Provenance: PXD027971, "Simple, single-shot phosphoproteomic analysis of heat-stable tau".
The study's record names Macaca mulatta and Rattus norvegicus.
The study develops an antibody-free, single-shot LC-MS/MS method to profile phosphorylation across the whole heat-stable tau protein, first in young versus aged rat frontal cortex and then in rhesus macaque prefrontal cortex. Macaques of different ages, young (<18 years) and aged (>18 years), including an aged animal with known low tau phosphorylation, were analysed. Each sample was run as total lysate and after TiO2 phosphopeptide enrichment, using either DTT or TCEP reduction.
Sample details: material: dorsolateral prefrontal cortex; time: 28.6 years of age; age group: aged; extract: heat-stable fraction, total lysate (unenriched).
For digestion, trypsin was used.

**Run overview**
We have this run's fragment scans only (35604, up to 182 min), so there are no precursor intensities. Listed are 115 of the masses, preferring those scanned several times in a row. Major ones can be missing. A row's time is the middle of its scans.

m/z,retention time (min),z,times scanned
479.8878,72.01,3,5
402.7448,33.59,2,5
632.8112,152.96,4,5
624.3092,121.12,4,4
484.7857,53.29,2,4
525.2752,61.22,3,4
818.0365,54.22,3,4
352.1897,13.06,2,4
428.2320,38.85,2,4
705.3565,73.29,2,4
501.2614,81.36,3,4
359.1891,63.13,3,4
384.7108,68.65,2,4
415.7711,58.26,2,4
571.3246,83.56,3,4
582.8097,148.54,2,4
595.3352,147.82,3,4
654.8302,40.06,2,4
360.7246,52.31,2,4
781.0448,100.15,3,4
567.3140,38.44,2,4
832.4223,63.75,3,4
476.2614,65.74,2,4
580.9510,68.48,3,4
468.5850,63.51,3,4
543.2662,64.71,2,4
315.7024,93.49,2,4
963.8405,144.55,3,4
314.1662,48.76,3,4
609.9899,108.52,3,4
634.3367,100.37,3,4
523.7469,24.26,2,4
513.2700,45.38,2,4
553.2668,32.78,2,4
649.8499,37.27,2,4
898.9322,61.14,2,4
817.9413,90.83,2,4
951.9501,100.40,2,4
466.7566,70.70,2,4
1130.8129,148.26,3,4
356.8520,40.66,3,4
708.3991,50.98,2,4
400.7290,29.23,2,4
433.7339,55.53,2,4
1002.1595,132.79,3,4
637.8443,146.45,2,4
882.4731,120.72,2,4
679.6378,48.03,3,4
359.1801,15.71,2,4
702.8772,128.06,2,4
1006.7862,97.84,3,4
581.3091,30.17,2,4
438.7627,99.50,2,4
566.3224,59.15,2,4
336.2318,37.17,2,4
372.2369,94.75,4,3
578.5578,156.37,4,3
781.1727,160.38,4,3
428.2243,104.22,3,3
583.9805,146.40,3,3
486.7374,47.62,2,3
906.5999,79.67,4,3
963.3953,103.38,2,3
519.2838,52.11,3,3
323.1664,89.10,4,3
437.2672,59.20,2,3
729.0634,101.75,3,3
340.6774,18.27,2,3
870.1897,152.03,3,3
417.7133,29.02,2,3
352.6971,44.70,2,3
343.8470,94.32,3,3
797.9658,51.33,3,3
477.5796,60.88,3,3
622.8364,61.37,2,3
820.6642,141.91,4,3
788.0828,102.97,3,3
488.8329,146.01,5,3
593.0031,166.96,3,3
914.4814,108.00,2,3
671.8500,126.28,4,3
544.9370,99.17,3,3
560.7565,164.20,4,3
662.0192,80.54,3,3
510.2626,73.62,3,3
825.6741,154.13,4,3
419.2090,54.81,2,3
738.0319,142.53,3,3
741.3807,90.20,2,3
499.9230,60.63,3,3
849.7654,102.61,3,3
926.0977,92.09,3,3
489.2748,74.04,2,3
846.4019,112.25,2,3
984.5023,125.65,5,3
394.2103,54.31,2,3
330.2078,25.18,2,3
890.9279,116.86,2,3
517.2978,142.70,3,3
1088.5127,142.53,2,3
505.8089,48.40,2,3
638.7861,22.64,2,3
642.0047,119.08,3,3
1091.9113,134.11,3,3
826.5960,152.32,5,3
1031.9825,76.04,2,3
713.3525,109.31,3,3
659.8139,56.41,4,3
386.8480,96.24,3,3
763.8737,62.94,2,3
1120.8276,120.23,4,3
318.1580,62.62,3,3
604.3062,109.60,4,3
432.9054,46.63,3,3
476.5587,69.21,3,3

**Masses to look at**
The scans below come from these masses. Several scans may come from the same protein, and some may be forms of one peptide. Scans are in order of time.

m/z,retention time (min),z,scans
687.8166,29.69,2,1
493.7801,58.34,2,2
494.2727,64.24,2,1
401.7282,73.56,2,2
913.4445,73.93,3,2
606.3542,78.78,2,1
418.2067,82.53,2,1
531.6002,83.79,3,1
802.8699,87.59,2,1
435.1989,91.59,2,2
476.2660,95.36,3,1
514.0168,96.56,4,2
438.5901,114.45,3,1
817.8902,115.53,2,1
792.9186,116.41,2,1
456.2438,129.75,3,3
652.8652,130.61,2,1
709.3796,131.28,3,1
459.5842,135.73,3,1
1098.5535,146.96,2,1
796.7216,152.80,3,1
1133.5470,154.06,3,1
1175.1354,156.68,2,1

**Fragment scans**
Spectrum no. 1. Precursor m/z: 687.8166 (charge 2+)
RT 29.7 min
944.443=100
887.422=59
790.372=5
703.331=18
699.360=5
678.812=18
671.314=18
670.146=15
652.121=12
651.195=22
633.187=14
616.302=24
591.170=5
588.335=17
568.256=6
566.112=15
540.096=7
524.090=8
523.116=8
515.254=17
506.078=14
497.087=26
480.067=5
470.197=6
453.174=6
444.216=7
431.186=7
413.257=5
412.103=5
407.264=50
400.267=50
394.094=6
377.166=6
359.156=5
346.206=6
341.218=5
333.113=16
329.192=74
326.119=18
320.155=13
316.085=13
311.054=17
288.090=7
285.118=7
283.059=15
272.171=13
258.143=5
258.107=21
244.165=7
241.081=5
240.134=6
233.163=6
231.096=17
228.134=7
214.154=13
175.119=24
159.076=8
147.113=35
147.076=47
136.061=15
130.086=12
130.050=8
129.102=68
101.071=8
Sequence: TGSGQGPSSTGEPGR
How sure: 99%
Protein: AHNAK nucleoprotein 2 (AHNAK2, A0A5F7ZVU6)
Ions assigned: {"imm Q": 101.071, "b2": 159.076, "y1": 175.119, "b4-H2O": 285.118, "y3": 329.192, "b5": 431.186, "y9++": 444.216, "b6-H2O": 470.197, "y5": 515.254, "y6": 616.302, "precursor-H2O++": 678.812, "y7": 703.331, "y8": 790.372, "y9": 887.422, "y10": 944.443}

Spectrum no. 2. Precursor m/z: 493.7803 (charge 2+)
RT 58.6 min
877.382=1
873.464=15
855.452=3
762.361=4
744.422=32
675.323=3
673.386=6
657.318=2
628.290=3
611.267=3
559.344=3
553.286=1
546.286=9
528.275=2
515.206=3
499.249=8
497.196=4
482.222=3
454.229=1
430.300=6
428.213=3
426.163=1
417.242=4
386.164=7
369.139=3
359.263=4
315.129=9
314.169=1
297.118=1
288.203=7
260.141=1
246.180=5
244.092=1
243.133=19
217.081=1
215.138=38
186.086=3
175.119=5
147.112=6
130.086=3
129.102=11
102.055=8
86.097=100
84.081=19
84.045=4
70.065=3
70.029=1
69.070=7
Sequence: IEANEALVK
How sure: 99%
Protein: ATP synthase F(1) complex subunit delta, mitochondrial (STK11, F7ERL9)
Ions assigned: {"imm E-H2O": 84.045, "imm K-NH3": 84.081, "imm L/I": 86.097, "imm E": 102.055, "y1-H2O": 129.102, "y1-NH3": 130.086, "y1": 147.112, "internal AN": 186.086, "a2": 215.138, "b2": 243.133, "internal NE": 244.092, "y2": 246.180, "internal EAN-H2O": 297.118, "b3": 314.169, "internal EAN": 315.129, "y3": 359.263, "internal ANEA": 386.164, "b4": 428.213, "y4": 430.300, "y5": 559.344, "b6-NH3": 611.267, "b6": 628.290, "y6": 673.386, "y7": 744.422, "y8-H2O": 855.452, "y8": 873.464}
Probable second peptide in the scan: KMKDTDSEEEIR, charge 3, m/z 494.24; its peaks: y1 175.119, b2 260.141, y2 288.203, y3 417.242, y4 546.286, y5 675.323, y6 762.361, y7 877.382

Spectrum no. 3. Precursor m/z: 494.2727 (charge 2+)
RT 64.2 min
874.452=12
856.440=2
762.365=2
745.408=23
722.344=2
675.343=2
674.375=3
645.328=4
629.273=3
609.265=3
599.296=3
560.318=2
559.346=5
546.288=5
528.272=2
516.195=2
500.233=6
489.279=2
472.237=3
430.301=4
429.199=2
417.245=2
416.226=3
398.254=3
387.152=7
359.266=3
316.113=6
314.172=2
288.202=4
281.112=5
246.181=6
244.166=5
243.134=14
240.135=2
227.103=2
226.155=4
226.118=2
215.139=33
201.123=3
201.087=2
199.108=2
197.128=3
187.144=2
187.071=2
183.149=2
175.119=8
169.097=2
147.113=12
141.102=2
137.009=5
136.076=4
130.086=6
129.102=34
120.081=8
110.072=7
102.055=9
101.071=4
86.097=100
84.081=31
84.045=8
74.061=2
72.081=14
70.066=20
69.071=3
Against scan 2, this peptide measures about 0.98 Da heavier. The peaks in common include that scan's b2, b3, y1, y2, y3, y4 and y5. Moved by the same mass: that scan's b4 to 429.199, b6 to 629.273, y6 to 674.375, y7 to 745.408, y8 to 874.452.
Sequence: IEAN(deam)EALVK
How sure: 99%
Protein: ATP synthase F(1) complex subunit delta, mitochondrial (STK11, F7ERL9)
Ions assigned: {"imm V": 72.081, "imm E-H2O": 84.045, "imm K-NH3": 84.081, "imm L/I": 86.097, "imm E": 102.055, "y1-H2O": 129.102, "y1-NH3": 130.086, "y1": 147.113, "internal AN(deam)": 187.071, "internal EA": 201.087, "a2": 215.139, "b2": 243.134, "y2": 246.181, "b3": 314.172, "internal EAN(deam)": 316.113, "y3": 359.266, "internal AN(deam)EA": 387.152, "b4": 429.199, "y4": 430.301, "y5": 559.346, "b6": 629.273, "y6": 674.375, "y7": 745.408, "y8-H2O": 856.440, "y8": 874.452}

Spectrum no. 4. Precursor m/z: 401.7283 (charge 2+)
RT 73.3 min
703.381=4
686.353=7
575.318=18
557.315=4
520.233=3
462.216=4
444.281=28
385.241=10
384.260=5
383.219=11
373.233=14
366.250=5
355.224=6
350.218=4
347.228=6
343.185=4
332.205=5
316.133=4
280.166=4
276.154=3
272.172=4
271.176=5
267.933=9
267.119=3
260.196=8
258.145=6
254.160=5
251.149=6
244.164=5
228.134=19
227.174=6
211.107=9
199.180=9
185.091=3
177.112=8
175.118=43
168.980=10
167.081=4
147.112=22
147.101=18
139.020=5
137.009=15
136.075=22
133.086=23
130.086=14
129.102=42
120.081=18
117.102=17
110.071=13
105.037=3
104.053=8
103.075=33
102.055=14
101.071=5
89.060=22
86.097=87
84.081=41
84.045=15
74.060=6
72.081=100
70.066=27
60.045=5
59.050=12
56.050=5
Sequence: VQMPSLK
How sure: 99%
Protein: AHNAK nucleoprotein 2 (AHNAK2, A0A5F7ZVU6)
Ions assigned: {"imm S": 60.045, "imm P": 70.066, "imm V": 72.081, "imm Q-NH3": 84.045, "imm K-NH3": 84.081, "imm L/I": 86.097, "imm Q": 101.071, "imm M": 104.053, "y1-H2O": 129.102, "y1-NH3": 130.086, "y1": 147.112, "internal PS-H2O": 167.081, "internal PS": 185.091, "b2-NH3": 211.107, "b2": 228.134, "y2": 260.196, "internal MPS": 316.133, "y6-H2O++": 343.185, "y3": 347.228, "y4": 444.281, "y5-H2O": 557.315, "y5": 575.318, "y6-NH3": 686.353, "y6": 703.381}

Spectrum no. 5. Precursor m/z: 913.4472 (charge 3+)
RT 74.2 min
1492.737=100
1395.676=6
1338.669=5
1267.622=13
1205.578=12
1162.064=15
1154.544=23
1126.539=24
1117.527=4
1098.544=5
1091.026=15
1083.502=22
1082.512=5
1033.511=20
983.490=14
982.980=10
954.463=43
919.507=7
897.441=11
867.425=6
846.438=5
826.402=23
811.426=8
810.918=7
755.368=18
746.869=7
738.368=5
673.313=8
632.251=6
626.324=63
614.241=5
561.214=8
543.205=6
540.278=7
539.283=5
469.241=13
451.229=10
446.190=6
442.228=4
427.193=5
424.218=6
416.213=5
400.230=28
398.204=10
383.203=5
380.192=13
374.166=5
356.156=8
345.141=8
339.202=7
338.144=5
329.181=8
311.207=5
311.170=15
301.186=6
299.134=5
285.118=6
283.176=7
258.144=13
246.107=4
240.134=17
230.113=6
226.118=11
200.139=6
Sequence: LGSASAADTGSEAKPGALAEGAAEPEPQR
How sure: 99%
Protein: Telomeric repeat-binding factor 2-interacting protein 1 (TERF2IP, H9FW07)
Ions assigned: {"internal AK": 200.139, "internal PQ": 226.118, "internal ASA": 230.113, "b3-H2O": 240.134, "internal SAS": 246.107, "b3": 258.144, "internal KPG": 283.176, "a4": 301.186, "b4-H2O": 311.170, "b4": 329.181, "internal PGAL": 339.202, "internal SAAD": 345.141, "y3-NH3": 383.203, "b5-H2O": 398.204, "y3": 400.230, "b5": 416.213, "b6-H2O": 469.241, "internal PGALAE": 539.283, "b7-H2O": 540.278, "y5": 626.324, "b8": 673.313, "y15-NH3++": 738.368, "y15++": 746.869, "y6": 755.368, "y16++": 810.918, "y16++ 13C": 811.426, "y7": 826.402, "y17++": 846.438, "y8": 897.441, "y9": 954.463, "y20++": 982.980, "b23-H2O++": 983.490, "y21++": 1033.511, "y22-NH3++": 1082.512, "y10": 1083.502, "y22++": 1091.026, "y23-H2O++": 1117.527, "y23++": 1126.539, "y11": 1154.544, "y24++": 1162.064, "y25++": 1205.578, "y12": 1267.622, "y13": 1338.669, "y14": 1395.676, "y15": 1492.737}

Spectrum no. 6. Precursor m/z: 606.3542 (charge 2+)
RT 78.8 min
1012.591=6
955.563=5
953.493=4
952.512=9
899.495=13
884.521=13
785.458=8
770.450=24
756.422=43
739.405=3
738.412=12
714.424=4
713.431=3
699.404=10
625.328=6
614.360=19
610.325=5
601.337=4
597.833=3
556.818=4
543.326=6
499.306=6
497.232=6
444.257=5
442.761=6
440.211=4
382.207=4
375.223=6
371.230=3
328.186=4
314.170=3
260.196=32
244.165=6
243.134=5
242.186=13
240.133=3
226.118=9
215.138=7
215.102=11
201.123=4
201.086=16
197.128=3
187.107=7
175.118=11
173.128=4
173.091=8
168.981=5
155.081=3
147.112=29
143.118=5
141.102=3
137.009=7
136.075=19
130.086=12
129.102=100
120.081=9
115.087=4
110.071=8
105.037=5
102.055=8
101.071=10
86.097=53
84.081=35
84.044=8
Sequence: VDLKGPQVDIK
How sure: 99%
Protein: AHNAK nucleoprotein 2 (AHNAK2, A0A5F7ZVU6)
Ions assigned: {"imm Q-NH3": 84.044, "imm K-NH3": 84.081, "imm L/I": 86.097, "imm Q": 101.071, "y1-H2O": 129.102, "y1-NH3": 130.086, "y1": 147.112, "a2": 187.107, "b2": 215.102, "y2-H2O": 242.186, "y2": 260.196, "b3": 328.186, "y3": 375.223, "internal GPQV": 382.207, "internal PQVD": 440.211, "y8++": 442.761, "y9++": 499.306, "y10++": 556.818, "precursor-NH3++": 597.833, "y6": 699.404, "b7": 738.412, "y7": 756.422, "y8": 884.521, "b9": 952.512}

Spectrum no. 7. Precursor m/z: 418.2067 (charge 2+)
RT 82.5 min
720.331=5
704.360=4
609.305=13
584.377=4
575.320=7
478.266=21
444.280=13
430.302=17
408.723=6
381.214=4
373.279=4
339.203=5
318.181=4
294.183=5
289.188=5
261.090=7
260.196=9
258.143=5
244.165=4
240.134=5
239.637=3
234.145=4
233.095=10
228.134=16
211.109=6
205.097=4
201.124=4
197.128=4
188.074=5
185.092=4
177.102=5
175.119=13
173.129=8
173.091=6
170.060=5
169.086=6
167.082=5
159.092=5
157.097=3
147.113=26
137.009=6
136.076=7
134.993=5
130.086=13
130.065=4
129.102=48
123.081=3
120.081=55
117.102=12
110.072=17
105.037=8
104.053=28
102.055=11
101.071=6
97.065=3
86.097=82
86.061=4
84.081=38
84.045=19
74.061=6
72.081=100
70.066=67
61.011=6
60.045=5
Sequence: MEMPSLK
How sure: 99%
Protein: AHNAK nucleoprotein 2 (AHNAK2, A0A5F7ZVU6)
Ions assigned: {"imm S": 60.045, "imm P": 70.066, "imm E-H2O": 84.045, "imm K-NH3": 84.081, "imm L/I": 86.097, "imm E": 102.055, "imm M": 104.053, "y1-H2O": 129.102, "y1-NH3": 130.086, "y1": 147.113, "a2": 233.095, "y2": 260.196, "b2": 261.090, "y4": 444.280, "y5": 575.320, "y6": 704.360}

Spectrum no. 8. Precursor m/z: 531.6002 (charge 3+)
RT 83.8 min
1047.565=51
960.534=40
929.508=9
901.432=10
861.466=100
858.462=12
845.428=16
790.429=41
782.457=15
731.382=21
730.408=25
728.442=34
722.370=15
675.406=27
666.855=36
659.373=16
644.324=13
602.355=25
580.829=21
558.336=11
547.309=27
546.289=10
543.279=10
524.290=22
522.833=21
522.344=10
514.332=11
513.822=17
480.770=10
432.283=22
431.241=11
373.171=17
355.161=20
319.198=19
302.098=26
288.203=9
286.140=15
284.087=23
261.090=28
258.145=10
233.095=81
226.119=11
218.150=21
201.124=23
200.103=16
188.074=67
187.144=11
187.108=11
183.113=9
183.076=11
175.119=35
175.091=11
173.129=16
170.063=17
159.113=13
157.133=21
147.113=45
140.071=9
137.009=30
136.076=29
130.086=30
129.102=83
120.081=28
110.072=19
Sequence: MEGDLSVADKDLTAK
How sure: 99%
Protein: AHNAK nucleoprotein 2 (AHNAK2, A0A5F7ZVU6)
Ions assigned: {"y1-H2O": 129.102, "y1-NH3": 130.086, "y1": 147.113, "internal SV-CO": 159.113, "internal SV": 187.108, "y2-NH3": 201.124, "y2": 218.150, "a2": 233.095, "internal SVA": 258.145, "b2": 261.090, "internal EGD-H2O": 284.087, "internal GDL": 286.140, "internal EGD": 302.098, "y3": 319.198, "internal GDLS": 373.171, "y8++": 431.241, "y4": 432.283, "y9++": 480.770, "y10++": 524.290, "y5": 547.309, "y11++": 580.829, "y13++": 666.855, "y6": 675.406, "y14-H2O++": 722.370, "y14++": 731.382, "y7": 790.429, "y8": 861.466, "y9": 960.534, "y10": 1047.565}

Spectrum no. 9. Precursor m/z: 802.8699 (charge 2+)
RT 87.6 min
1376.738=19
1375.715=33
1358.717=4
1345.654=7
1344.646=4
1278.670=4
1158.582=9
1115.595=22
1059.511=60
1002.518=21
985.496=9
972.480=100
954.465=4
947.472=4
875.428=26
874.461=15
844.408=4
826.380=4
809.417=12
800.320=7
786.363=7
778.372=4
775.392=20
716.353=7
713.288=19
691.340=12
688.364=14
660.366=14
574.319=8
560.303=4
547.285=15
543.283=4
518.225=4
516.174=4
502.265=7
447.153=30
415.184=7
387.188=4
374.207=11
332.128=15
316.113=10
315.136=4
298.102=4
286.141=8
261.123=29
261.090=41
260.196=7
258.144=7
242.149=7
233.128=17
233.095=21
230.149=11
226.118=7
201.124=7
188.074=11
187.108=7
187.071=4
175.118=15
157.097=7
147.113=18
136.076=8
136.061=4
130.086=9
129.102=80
Sequence: MEADVSPPSMQGDLK
How sure: 99%
Protein: AHNAK nucleoprotein 2 (AHNAK2, A0A5F7ZVU6)
Ions assigned: {"y1-H2O": 129.102, "y1-NH3": 130.086, "y1": 147.113, "a2": 233.095, "y2": 260.196, "b2": 261.090, "internal ADV": 286.141, "internal EAD-H2O": 298.102, "internal EAD": 316.113, "b3": 332.128, "internal EADV": 415.184, "b4": 447.153, "y5": 560.303, "y6": 691.340, "y7": 778.372, "y8": 875.428, "y9-H2O": 954.465, "y9": 972.480, "y10": 1059.511, "y11": 1158.582, "y13": 1344.646}

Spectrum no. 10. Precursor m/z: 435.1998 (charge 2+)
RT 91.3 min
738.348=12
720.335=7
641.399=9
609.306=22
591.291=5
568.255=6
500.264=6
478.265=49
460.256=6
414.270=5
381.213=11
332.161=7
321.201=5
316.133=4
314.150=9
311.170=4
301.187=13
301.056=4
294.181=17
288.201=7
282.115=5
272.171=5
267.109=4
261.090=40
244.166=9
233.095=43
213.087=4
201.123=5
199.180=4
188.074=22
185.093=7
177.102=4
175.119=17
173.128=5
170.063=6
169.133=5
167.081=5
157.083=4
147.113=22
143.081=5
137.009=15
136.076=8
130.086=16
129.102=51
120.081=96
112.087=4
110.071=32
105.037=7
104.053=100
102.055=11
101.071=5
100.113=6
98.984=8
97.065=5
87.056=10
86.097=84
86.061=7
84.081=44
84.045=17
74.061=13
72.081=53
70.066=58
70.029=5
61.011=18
Sequence: MEMPSFK
How sure: 99%
Protein: AHNAK nucleoprotein 2 (AHNAK2, A0A5F7ZVU6)
Ions assigned: {"imm P": 70.066, "imm E-H2O": 84.045, "imm K-NH3": 84.081, "imm E": 102.055, "imm M": 104.053, "imm F": 120.081, "y1-H2O": 129.102, "y1-NH3": 130.086, "y1": 147.113, "internal PS-H2O": 167.081, "internal PS": 185.093, "a2": 233.095, "b2": 261.090, "y2": 294.181, "internal PSF-H2O": 314.150, "internal MPS": 316.133, "internal PSF": 332.161, "y3": 381.213, "y4-H2O": 460.256, "y4": 478.265, "y5-H2O": 591.291, "y5": 609.306, "y6-H2O": 720.335, "y6": 738.348}

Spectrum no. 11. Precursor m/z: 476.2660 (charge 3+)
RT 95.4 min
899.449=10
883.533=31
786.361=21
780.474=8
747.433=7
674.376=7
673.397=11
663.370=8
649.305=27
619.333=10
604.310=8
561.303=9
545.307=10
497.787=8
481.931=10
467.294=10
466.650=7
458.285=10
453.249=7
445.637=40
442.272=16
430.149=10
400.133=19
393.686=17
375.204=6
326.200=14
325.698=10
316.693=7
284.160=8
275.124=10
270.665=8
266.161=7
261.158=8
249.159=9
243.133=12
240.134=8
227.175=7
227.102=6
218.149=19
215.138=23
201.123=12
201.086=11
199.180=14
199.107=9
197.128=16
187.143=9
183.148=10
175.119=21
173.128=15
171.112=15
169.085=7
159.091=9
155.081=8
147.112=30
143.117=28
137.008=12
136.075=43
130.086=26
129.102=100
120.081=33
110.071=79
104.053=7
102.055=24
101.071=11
Sequence: LSTLILHGGGTVCR
How sure: 85%
Also possible: none of these (15%)
Protein: Telomeric repeat-binding factor 2-interacting protein 1 (TERF2IP, H9FW07)
Ions assigned: {"imm H": 110.071, "a2": 173.128, "y1": 175.119, "b2": 201.123, "b3-H2O": 284.160, "y8++": 393.686, "y7": 649.305, "y8": 786.361, "y9": 899.449}

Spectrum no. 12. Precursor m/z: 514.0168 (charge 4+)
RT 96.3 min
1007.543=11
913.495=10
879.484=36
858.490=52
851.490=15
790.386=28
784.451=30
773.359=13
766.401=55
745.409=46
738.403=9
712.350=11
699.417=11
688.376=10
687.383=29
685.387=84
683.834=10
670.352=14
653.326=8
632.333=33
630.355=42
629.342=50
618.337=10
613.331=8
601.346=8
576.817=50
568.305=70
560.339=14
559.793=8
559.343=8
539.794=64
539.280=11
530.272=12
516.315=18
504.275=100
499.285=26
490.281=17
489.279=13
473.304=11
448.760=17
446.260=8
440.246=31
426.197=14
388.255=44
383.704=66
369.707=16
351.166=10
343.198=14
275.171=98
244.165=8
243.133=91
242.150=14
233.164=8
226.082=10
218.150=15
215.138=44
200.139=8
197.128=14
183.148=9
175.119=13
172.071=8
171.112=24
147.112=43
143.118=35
Sequence: no reliable match

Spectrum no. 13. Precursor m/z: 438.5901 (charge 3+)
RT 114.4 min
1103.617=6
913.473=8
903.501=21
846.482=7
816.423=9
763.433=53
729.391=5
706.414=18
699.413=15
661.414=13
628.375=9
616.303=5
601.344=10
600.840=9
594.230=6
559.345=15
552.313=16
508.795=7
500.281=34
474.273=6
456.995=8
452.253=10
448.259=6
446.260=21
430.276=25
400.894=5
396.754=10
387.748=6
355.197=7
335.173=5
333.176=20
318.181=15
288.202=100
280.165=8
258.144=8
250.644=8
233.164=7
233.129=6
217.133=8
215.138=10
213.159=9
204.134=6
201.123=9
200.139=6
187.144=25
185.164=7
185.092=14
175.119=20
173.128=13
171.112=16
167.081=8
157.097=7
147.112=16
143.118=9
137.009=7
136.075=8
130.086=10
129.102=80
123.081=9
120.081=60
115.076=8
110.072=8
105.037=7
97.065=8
Sequence: IPSLGFAKPDLR
How sure: 99%
Protein: AHNAK nucleoprotein 2 (AHNAK2, A0A5F7ZVU6)
Ions assigned: {"imm F": 120.081, "y1": 175.119, "y4++": 250.644, "internal SLG": 258.144, "b3-H2O": 280.165, "y2": 288.202, "internal PSLG": 355.197, "y11+++": 400.894, "y8++": 452.253, "y4": 500.281, "y9++": 508.795, "y10++": 552.313, "y11++": 600.840, "y11++ 13C": 601.344, "y5": 628.375, "y6": 699.413, "y7": 846.482, "y8": 903.501, "y10": 1103.617}
Probable second peptide in the scan: LGFLLGEK, charge 2, m/z 438.76; its peaks: y1 147.112, b2 171.112, b3 318.181, y3 333.176, y4 446.260, y5 559.345, y6 706.414, y7 763.433

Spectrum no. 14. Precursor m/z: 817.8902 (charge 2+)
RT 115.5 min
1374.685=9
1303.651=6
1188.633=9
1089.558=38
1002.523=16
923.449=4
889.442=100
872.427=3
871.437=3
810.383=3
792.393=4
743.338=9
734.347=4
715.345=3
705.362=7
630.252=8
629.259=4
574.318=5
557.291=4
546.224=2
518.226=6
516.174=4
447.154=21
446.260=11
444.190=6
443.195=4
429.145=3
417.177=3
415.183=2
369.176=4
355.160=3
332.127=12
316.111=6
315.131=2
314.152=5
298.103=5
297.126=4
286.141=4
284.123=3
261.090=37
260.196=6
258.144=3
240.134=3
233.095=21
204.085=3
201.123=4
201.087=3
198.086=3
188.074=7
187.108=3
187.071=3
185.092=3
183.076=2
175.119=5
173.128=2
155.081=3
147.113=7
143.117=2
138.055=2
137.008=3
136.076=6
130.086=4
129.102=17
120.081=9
Sequence: MEADVSLPSMQGELK
How sure: 99%
Protein: AHNAK nucleoprotein 2 (AHNAK2, A0A5F7ZVU6)
Ions assigned: {"y1-H2O": 129.102, "y1-NH3": 130.086, "y1": 147.113, "internal SL-CO": 173.128, "internal EA-H2O": 183.076, "internal PS": 185.092, "internal AD": 187.071, "internal VS": 187.108, "internal EA": 201.087, "internal SL": 201.123, "a2": 233.095, "y2": 260.196, "b2": 261.090, "internal ADV": 286.141, "internal EAD-H2O": 298.103, "internal QGE": 315.131, "internal EAD": 316.111, "b3": 332.127, "internal EADV": 415.183, "b4-H2O": 429.145, "internal PSMQ": 444.190, "y4": 446.260, "b4": 447.154, "a5": 518.226, "b5": 546.224, "y5-NH3": 557.291, "y5": 574.318, "internal PSMQGE": 630.252, "y6": 705.362, "y7": 792.393, "y8-H2O": 871.437, "y8": 889.442, "y9": 1002.523, "y10": 1089.558, "y11": 1188.633, "y12": 1303.651, "y13": 1374.685}

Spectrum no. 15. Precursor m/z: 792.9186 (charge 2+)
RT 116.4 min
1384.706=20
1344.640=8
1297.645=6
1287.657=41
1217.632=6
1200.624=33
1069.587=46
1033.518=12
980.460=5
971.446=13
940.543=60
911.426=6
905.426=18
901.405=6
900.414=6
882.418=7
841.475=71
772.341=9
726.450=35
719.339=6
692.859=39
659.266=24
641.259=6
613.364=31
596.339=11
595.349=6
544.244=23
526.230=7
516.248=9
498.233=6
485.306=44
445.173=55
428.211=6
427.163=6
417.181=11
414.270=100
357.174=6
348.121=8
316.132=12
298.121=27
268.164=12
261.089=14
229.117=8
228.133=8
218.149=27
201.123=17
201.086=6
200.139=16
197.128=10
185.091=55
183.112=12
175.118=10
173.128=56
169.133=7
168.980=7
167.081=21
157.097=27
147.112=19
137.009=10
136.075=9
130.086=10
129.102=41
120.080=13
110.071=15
Sequence: SLPSMEVDIQAPVAK
How sure: 99%
Protein: AHNAK nucleoprotein 2 (AHNAK2, A0A5F7ZVU6)
Ions assigned: {"y1-H2O": 129.102, "y1-NH3": 130.086, "y1": 147.112, "internal PS-CO": 157.097, "internal PS-H2O": 167.081, "internal PV-CO": 169.133, "a2": 173.128, "b2-H2O": 183.112, "internal PS": 185.091, "internal PV": 197.128, "y2-H2O": 200.139, "b2": 201.123, "y2": 218.149, "internal EV": 229.117, "internal ME": 261.089, "internal APV": 268.164, "internal PSM-H2O": 298.121, "internal PSM": 316.132, "internal SME": 348.121, "internal DIQ": 357.174, "y4": 414.270, "internal DIQA": 428.211, "internal PSME": 445.173, "y5": 485.306, "b5-H2O": 498.233, "b5": 516.248, "internal PSMEV": 544.244, "y6-NH3": 596.339, "y6": 613.364, "internal PSMEVD": 659.266, "y13++": 692.859, "y7": 726.450, "y8": 841.475, "y9": 940.543, "y10": 1069.587, "y11": 1200.624, "y12": 1287.657, "y13": 1384.706}

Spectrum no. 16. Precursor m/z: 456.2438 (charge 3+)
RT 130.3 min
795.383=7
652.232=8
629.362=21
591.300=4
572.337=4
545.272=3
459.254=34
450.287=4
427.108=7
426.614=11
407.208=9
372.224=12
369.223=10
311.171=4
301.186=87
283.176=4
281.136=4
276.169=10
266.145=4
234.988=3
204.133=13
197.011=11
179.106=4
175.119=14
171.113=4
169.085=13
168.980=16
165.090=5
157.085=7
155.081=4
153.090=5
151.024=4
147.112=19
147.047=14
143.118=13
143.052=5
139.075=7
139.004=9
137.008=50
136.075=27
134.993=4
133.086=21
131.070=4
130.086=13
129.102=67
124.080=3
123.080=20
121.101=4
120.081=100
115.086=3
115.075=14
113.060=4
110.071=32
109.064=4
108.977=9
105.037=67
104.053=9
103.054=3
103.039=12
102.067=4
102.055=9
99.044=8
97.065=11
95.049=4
Sequence: FKMPSFGLSAPGK
How sure: 99%
Protein: AHNAK nucleoprotein 2 (AHNAK2, A0A5F7ZVU6)
Ions assigned: {"imm M": 104.053, "imm F": 120.081, "y1-H2O": 129.102, "y1-NH3": 130.086, "y1": 147.112, "y2": 204.133, "b2": 276.169, "y3-H2O": 283.176, "y3": 301.186, "y4": 372.224, "b3": 407.208, "y5": 459.254, "y6": 572.337, "y7": 629.362, "b7": 795.383}

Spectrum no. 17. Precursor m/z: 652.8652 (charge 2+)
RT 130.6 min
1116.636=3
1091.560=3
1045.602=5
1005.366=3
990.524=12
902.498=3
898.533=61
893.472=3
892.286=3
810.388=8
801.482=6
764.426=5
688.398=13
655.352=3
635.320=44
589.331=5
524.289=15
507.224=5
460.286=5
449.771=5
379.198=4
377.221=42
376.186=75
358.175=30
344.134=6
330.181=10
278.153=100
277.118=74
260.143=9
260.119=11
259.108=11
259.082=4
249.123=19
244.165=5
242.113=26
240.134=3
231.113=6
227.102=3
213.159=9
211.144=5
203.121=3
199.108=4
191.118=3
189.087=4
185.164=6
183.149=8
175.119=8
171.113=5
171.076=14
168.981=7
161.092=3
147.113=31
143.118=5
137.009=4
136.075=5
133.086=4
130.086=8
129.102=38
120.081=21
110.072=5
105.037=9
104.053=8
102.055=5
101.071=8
Sequence: TSAFPIVESVVR
How sure: 99%
Protein: AHNAK nucleoprotein 2 (AHNAK2, A0A5F7ZVU6)
Ions assigned: {"imm E": 102.055, "imm F": 120.081, "a2": 161.092, "b2-H2O": 171.076, "y1": 175.119, "b2": 189.087, "b3-H2O": 242.113, "y8++": 449.771, "y4": 460.286, "y5": 589.331, "y6": 688.398, "y7": 801.482, "y8": 898.533, "y9": 1045.602, "y10": 1116.636}

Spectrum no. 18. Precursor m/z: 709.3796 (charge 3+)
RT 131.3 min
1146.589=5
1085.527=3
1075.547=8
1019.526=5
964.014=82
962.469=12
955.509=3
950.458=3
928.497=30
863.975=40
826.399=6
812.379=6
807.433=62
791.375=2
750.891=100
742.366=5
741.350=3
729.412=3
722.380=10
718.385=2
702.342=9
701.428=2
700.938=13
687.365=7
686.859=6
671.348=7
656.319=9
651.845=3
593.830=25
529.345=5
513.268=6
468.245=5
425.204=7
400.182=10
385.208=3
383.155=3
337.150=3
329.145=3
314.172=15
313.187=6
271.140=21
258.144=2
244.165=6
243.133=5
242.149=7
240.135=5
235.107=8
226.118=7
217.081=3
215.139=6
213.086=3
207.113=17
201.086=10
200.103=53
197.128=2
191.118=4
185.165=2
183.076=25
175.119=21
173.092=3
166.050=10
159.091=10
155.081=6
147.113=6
Sequence: AQAELLGAADEATRAEIQIR
How sure: 99%
Protein: ATP synthase F(1) complex subunit delta, mitochondrial (STK11, F7ERL9)
Ions assigned: {"internal AT-H2O": 155.081, "internal AT": 173.092, "y1": 175.119, "b2-NH3": 183.076, "b2": 200.103, "internal AE": 201.086, "internal EL-CO": 215.139, "internal IQ": 242.149, "internal EL": 243.133, "b3": 271.140, "internal LGAA": 313.187, "internal AEL": 314.172, "internal QAE": 329.145, "b4-NH3": 383.155, "b4": 400.182, "b5": 513.268, "y4": 529.345, "y10++": 593.830, "y12++": 686.859, "y12++ 13C": 687.365, "y13++": 722.380, "y14++": 750.891, "y15++": 807.433, "y16++": 863.975, "y17++": 928.497, "y18-NH3++": 955.509, "y18++": 964.014, "y19-NH3++": 1019.526}

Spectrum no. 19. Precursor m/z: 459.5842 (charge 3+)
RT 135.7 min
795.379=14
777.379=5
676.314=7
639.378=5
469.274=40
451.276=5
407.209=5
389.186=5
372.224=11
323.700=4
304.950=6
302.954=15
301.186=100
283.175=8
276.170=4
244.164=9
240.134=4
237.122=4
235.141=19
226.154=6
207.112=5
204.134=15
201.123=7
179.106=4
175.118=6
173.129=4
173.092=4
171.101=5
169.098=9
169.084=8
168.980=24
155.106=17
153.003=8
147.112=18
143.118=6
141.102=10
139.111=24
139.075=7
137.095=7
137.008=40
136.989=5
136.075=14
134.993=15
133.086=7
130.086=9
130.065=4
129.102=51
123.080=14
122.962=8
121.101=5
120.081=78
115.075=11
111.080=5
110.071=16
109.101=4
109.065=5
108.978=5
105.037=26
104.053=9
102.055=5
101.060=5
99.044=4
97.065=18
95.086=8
Sequence: FKMPSFGLPAPGK
How sure: 99%
Protein: AHNAK nucleoprotein 2 (AHNAK2, A0A5F7ZVU6)
Ions assigned: {"imm M": 104.053, "imm F": 120.081, "y1-H2O": 129.102, "y1-NH3": 130.086, "internal PA-CO": 141.102, "y1": 147.112, "internal PA": 169.098, "y2": 204.134, "y5++": 235.141, "b2": 276.170, "y3-H2O": 283.175, "y3": 301.186, "y4": 372.224, "b7-H2O++": 389.186, "b3": 407.209, "y5": 469.274, "y7": 639.378, "b7-H2O": 777.379, "b7": 795.379}

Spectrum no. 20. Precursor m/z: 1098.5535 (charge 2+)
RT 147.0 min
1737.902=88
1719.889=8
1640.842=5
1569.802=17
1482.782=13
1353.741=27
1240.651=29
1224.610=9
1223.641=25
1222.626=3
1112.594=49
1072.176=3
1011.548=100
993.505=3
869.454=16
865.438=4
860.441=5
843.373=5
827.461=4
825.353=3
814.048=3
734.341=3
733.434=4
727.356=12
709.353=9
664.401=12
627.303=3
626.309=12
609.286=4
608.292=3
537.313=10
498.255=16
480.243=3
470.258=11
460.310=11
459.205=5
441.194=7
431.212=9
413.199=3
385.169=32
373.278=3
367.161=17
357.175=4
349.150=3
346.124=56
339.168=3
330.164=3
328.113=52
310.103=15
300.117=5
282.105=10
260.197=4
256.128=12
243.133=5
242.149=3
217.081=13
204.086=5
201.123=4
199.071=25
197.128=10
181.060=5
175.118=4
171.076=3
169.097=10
Sequence: ESEIPASEIQTPSYGFSLLK
How sure: 99%
Protein: AHNAK nucleoprotein 2 (AHNAK2, A0A5F7ZVU6)
Ions assigned: {"internal PA": 169.097, "b2-H2O": 199.071, "internal SL": 201.123, "b2": 217.081, "internal IQ": 242.149, "internal EI": 243.133, "internal PAS": 256.128, "y2": 260.197, "b3-H2O": 328.113, "internal SEI": 330.164, "b3": 346.124, "y3": 373.278, "internal PASE": 385.169, "a4": 431.212, "b4-H2O": 441.194, "b4": 459.205, "y4": 460.310, "internal PASEI": 498.255, "b6-H2O": 609.286, "internal PASEIQ": 626.309, "b6": 627.303, "y6": 664.401, "b8-H2O": 825.353, "y7": 827.461, "b8": 843.373, "y16-H2O++": 860.441, "y16++": 869.454, "y9": 1011.548, "y10": 1112.594, "y11-H2O": 1222.626, "y11-NH3": 1223.641, "y11": 1240.651, "y12": 1353.741, "y13": 1482.782, "y14": 1569.802, "y15": 1640.842, "y16-H2O": 1719.889, "y16": 1737.902}

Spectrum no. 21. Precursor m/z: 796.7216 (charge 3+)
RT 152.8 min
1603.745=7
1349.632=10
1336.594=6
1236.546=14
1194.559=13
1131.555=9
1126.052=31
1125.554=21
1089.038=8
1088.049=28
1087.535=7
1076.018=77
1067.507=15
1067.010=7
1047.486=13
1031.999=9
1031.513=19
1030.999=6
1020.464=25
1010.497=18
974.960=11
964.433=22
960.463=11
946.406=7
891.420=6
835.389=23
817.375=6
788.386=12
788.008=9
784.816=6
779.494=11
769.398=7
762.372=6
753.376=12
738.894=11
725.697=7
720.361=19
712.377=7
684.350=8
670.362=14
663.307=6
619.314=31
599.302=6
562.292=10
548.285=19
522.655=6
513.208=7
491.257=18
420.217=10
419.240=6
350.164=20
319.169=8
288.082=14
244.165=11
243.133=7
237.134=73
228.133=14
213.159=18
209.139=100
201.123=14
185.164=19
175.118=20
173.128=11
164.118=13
Sequence: AGVLEELGPWGDSLEDTGAATGSR
How sure: 90%
Protein: AHNAK nucleoprotein 2 (AHNAK2, A0A5F7ZVU6)
Ions assigned: {"y1": 175.118, "b3": 228.133, "y3": 319.169, "y4": 420.217, "y5": 491.257, "y6": 562.292, "b6": 599.302, "y7": 619.314, "b7": 712.377, "y8": 720.361, "b8": 769.398, "y9-H2O": 817.375, "y9": 835.389, "y10": 964.433, "precursor++": 1194.559, "y14": 1336.594}

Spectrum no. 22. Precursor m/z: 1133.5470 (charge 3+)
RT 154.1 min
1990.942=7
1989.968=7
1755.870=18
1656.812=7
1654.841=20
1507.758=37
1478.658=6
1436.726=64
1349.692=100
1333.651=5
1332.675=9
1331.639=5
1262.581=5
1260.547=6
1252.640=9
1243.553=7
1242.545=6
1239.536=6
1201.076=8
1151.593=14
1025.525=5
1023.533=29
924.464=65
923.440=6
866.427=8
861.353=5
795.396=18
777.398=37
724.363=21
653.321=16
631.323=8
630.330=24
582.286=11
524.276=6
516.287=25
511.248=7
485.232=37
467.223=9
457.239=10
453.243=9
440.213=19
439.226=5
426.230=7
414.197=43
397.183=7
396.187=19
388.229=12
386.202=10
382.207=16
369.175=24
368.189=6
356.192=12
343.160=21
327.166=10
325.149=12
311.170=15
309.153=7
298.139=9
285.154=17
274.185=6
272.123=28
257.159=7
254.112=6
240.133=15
Sequence: AEAAAAPAAAAGPNQM(ox)SFTFASPTQVFFNGANVR
How sure: 80%
Also possible: AEAAAAPAAAAGP(ox)NQMSFTFASPTQVFFNGANVR (15%)
Protein: ATP synthase F(1) complex subunit delta, mitochondrial (STK11, F7ERL9)
Ions assigned for the first candidate: {"internal AAP": 240.133, "b3-H2O": 254.112, "y2-NH3": 257.159, "b3": 272.123, "y2": 274.185, "internal ANV": 285.154, "internal PTQ-H2O": 309.153, "internal AAAP": 311.170, "b4-H2O": 325.149, "internal PTQ": 327.166, "b4": 343.160, "internal PAAAA": 382.207, "a5": 386.202, "y3": 388.229, "b5-H2O": 396.187, "internal GPNQ": 397.183, "b5": 414.197, "internal PTQV": 426.230, "internal PAAAAG": 439.226, "a6": 457.239, "b6-H2O": 467.223, "b6": 485.232, "y5": 516.287, "b7": 582.286, "y6": 630.330, "b8": 653.321, "b9": 724.363, "y7": 777.398, "b10": 795.396, "b11": 866.427, "y8": 924.464, "y9": 1023.533, "y10": 1151.593, "y11": 1252.640, "y12-NH3": 1332.675, "y12": 1349.692, "y13": 1436.726, "b17-H2O": 1478.658, "y14": 1507.758, "y15": 1654.841, "y16": 1755.870, "y18": 1989.968}

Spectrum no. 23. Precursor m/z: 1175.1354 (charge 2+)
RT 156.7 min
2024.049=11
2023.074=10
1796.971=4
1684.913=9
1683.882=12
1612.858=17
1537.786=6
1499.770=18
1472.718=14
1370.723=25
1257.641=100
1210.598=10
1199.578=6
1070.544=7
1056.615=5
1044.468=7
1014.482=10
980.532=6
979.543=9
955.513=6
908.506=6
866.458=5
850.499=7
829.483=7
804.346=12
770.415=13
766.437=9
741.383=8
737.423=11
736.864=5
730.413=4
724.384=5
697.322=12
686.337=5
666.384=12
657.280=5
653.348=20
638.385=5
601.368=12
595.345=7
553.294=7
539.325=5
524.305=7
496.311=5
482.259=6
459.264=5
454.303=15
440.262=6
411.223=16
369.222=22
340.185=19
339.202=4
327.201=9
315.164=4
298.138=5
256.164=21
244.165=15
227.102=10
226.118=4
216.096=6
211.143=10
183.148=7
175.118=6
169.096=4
Sequence: AALAPELALEIPSGSQAEFPLPK
How sure: 99%
Protein: AHNAK nucleoprotein 2 (AHNAK2, A0A5F7ZVU6)
Ions assigned: {"internal AP": 169.096, "internal IP-CO": 183.148, "internal IP": 211.143, "internal SQ": 216.096, "internal PE": 227.102, "y2": 244.165, "b3": 256.164, "internal APE": 298.138, "b4": 327.201, "internal PEL": 340.185, "internal LAPE": 411.223, "y4": 454.303, "internal PELAL": 524.305, "b6": 553.294, "y5": 601.368, "a7": 638.385, "internal PELALE": 653.348, "b7": 666.384, "y6": 730.413, "b8": 737.423, "y14-H2O++": 741.383, "b9": 850.499, "b10": 979.543, "y12": 1257.641, "y13": 1370.723, "y14": 1499.770, "y15": 1612.858, "y16": 1683.882, "y17": 1796.971, "y19": 2023.074}

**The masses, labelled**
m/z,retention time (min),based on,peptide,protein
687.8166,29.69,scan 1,TGSGQGPSSTGEPGR,AHNAK2
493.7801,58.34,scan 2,IEANEALVK,STK11
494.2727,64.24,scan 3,IEAN(deam)EALVK,STK11
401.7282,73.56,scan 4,VQMPSLK,AHNAK2
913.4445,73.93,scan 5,LGSASAADTGSEAKPGALAEGAAEPEPQR,TERF2IP
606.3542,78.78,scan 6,VDLKGPQVDIK,AHNAK2
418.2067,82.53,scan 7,MEMPSLK,AHNAK2
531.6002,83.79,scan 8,MEGDLSVADKDLTAK,AHNAK2
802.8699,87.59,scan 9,MEADVSPPSMQGDLK,AHNAK2
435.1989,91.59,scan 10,MEMPSFK,AHNAK2
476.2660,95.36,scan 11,LSTLILHGGGTVCR,TERF2IP
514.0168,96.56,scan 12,not assigned,-
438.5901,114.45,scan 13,IPSLGFAKPDLR,AHNAK2
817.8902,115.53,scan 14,MEADVSLPSMQGELK,AHNAK2
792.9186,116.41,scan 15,SLPSMEVDIQAPVAK,AHNAK2
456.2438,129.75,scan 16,FKMPSFGLSAPGK,AHNAK2
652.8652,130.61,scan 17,TSAFPIVESVVR,AHNAK2
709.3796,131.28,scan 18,AQAELLGAADEATRAEIQIR,STK11
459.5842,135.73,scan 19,FKMPSFGLPAPGK,AHNAK2
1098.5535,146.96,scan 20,ESEIPASEIQTPSYGFSLLK,AHNAK2
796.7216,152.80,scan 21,AGVLEELGPWGDSLEDTGAATGSR,AHNAK2
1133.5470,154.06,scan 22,AEAAAAPAAAAGPNQM(ox)SFTFASPTQVFFNGANVR (site uncertain),STK11
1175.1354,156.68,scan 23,AALAPELALEIPSGSQAEFPLPK,AHNAK2

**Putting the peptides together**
- Scans 1, 4, 6, 7, 8, 9, 10, 13, 14, 15, 16, 17, 19, 20, 21 and 23: 16 peptides of AHNAK nucleoprotein 2 (AHNAK2, A0A5F7ZVU6). These scans cover residues 229-243, 252-275, 598-612, 664-674, 1093-1107, 1348-1362, 1556-1568, 1847-1861, 2274-2280, 2358-2370, 2439-2445, 4233-4239, 4825-4836, 4965-4987, 5257-5268 and 5666-5685 of its 5953 residues.
- Scans 2, 3, 18 and 22: 3 peptides of ATP synthase F(1) complex subunit delta, mitochondrial (STK11, F7ERL9). These scans cover residues 23-56 and 137-165 of its 168 residues.
- Scans 5 and 11: 2 peptides of Telomeric repeat-binding factor 2-interacting protein 1 (TERF2IP, H9FW07). These scans cover residues 42-55 and 101-129 of its 400 residues.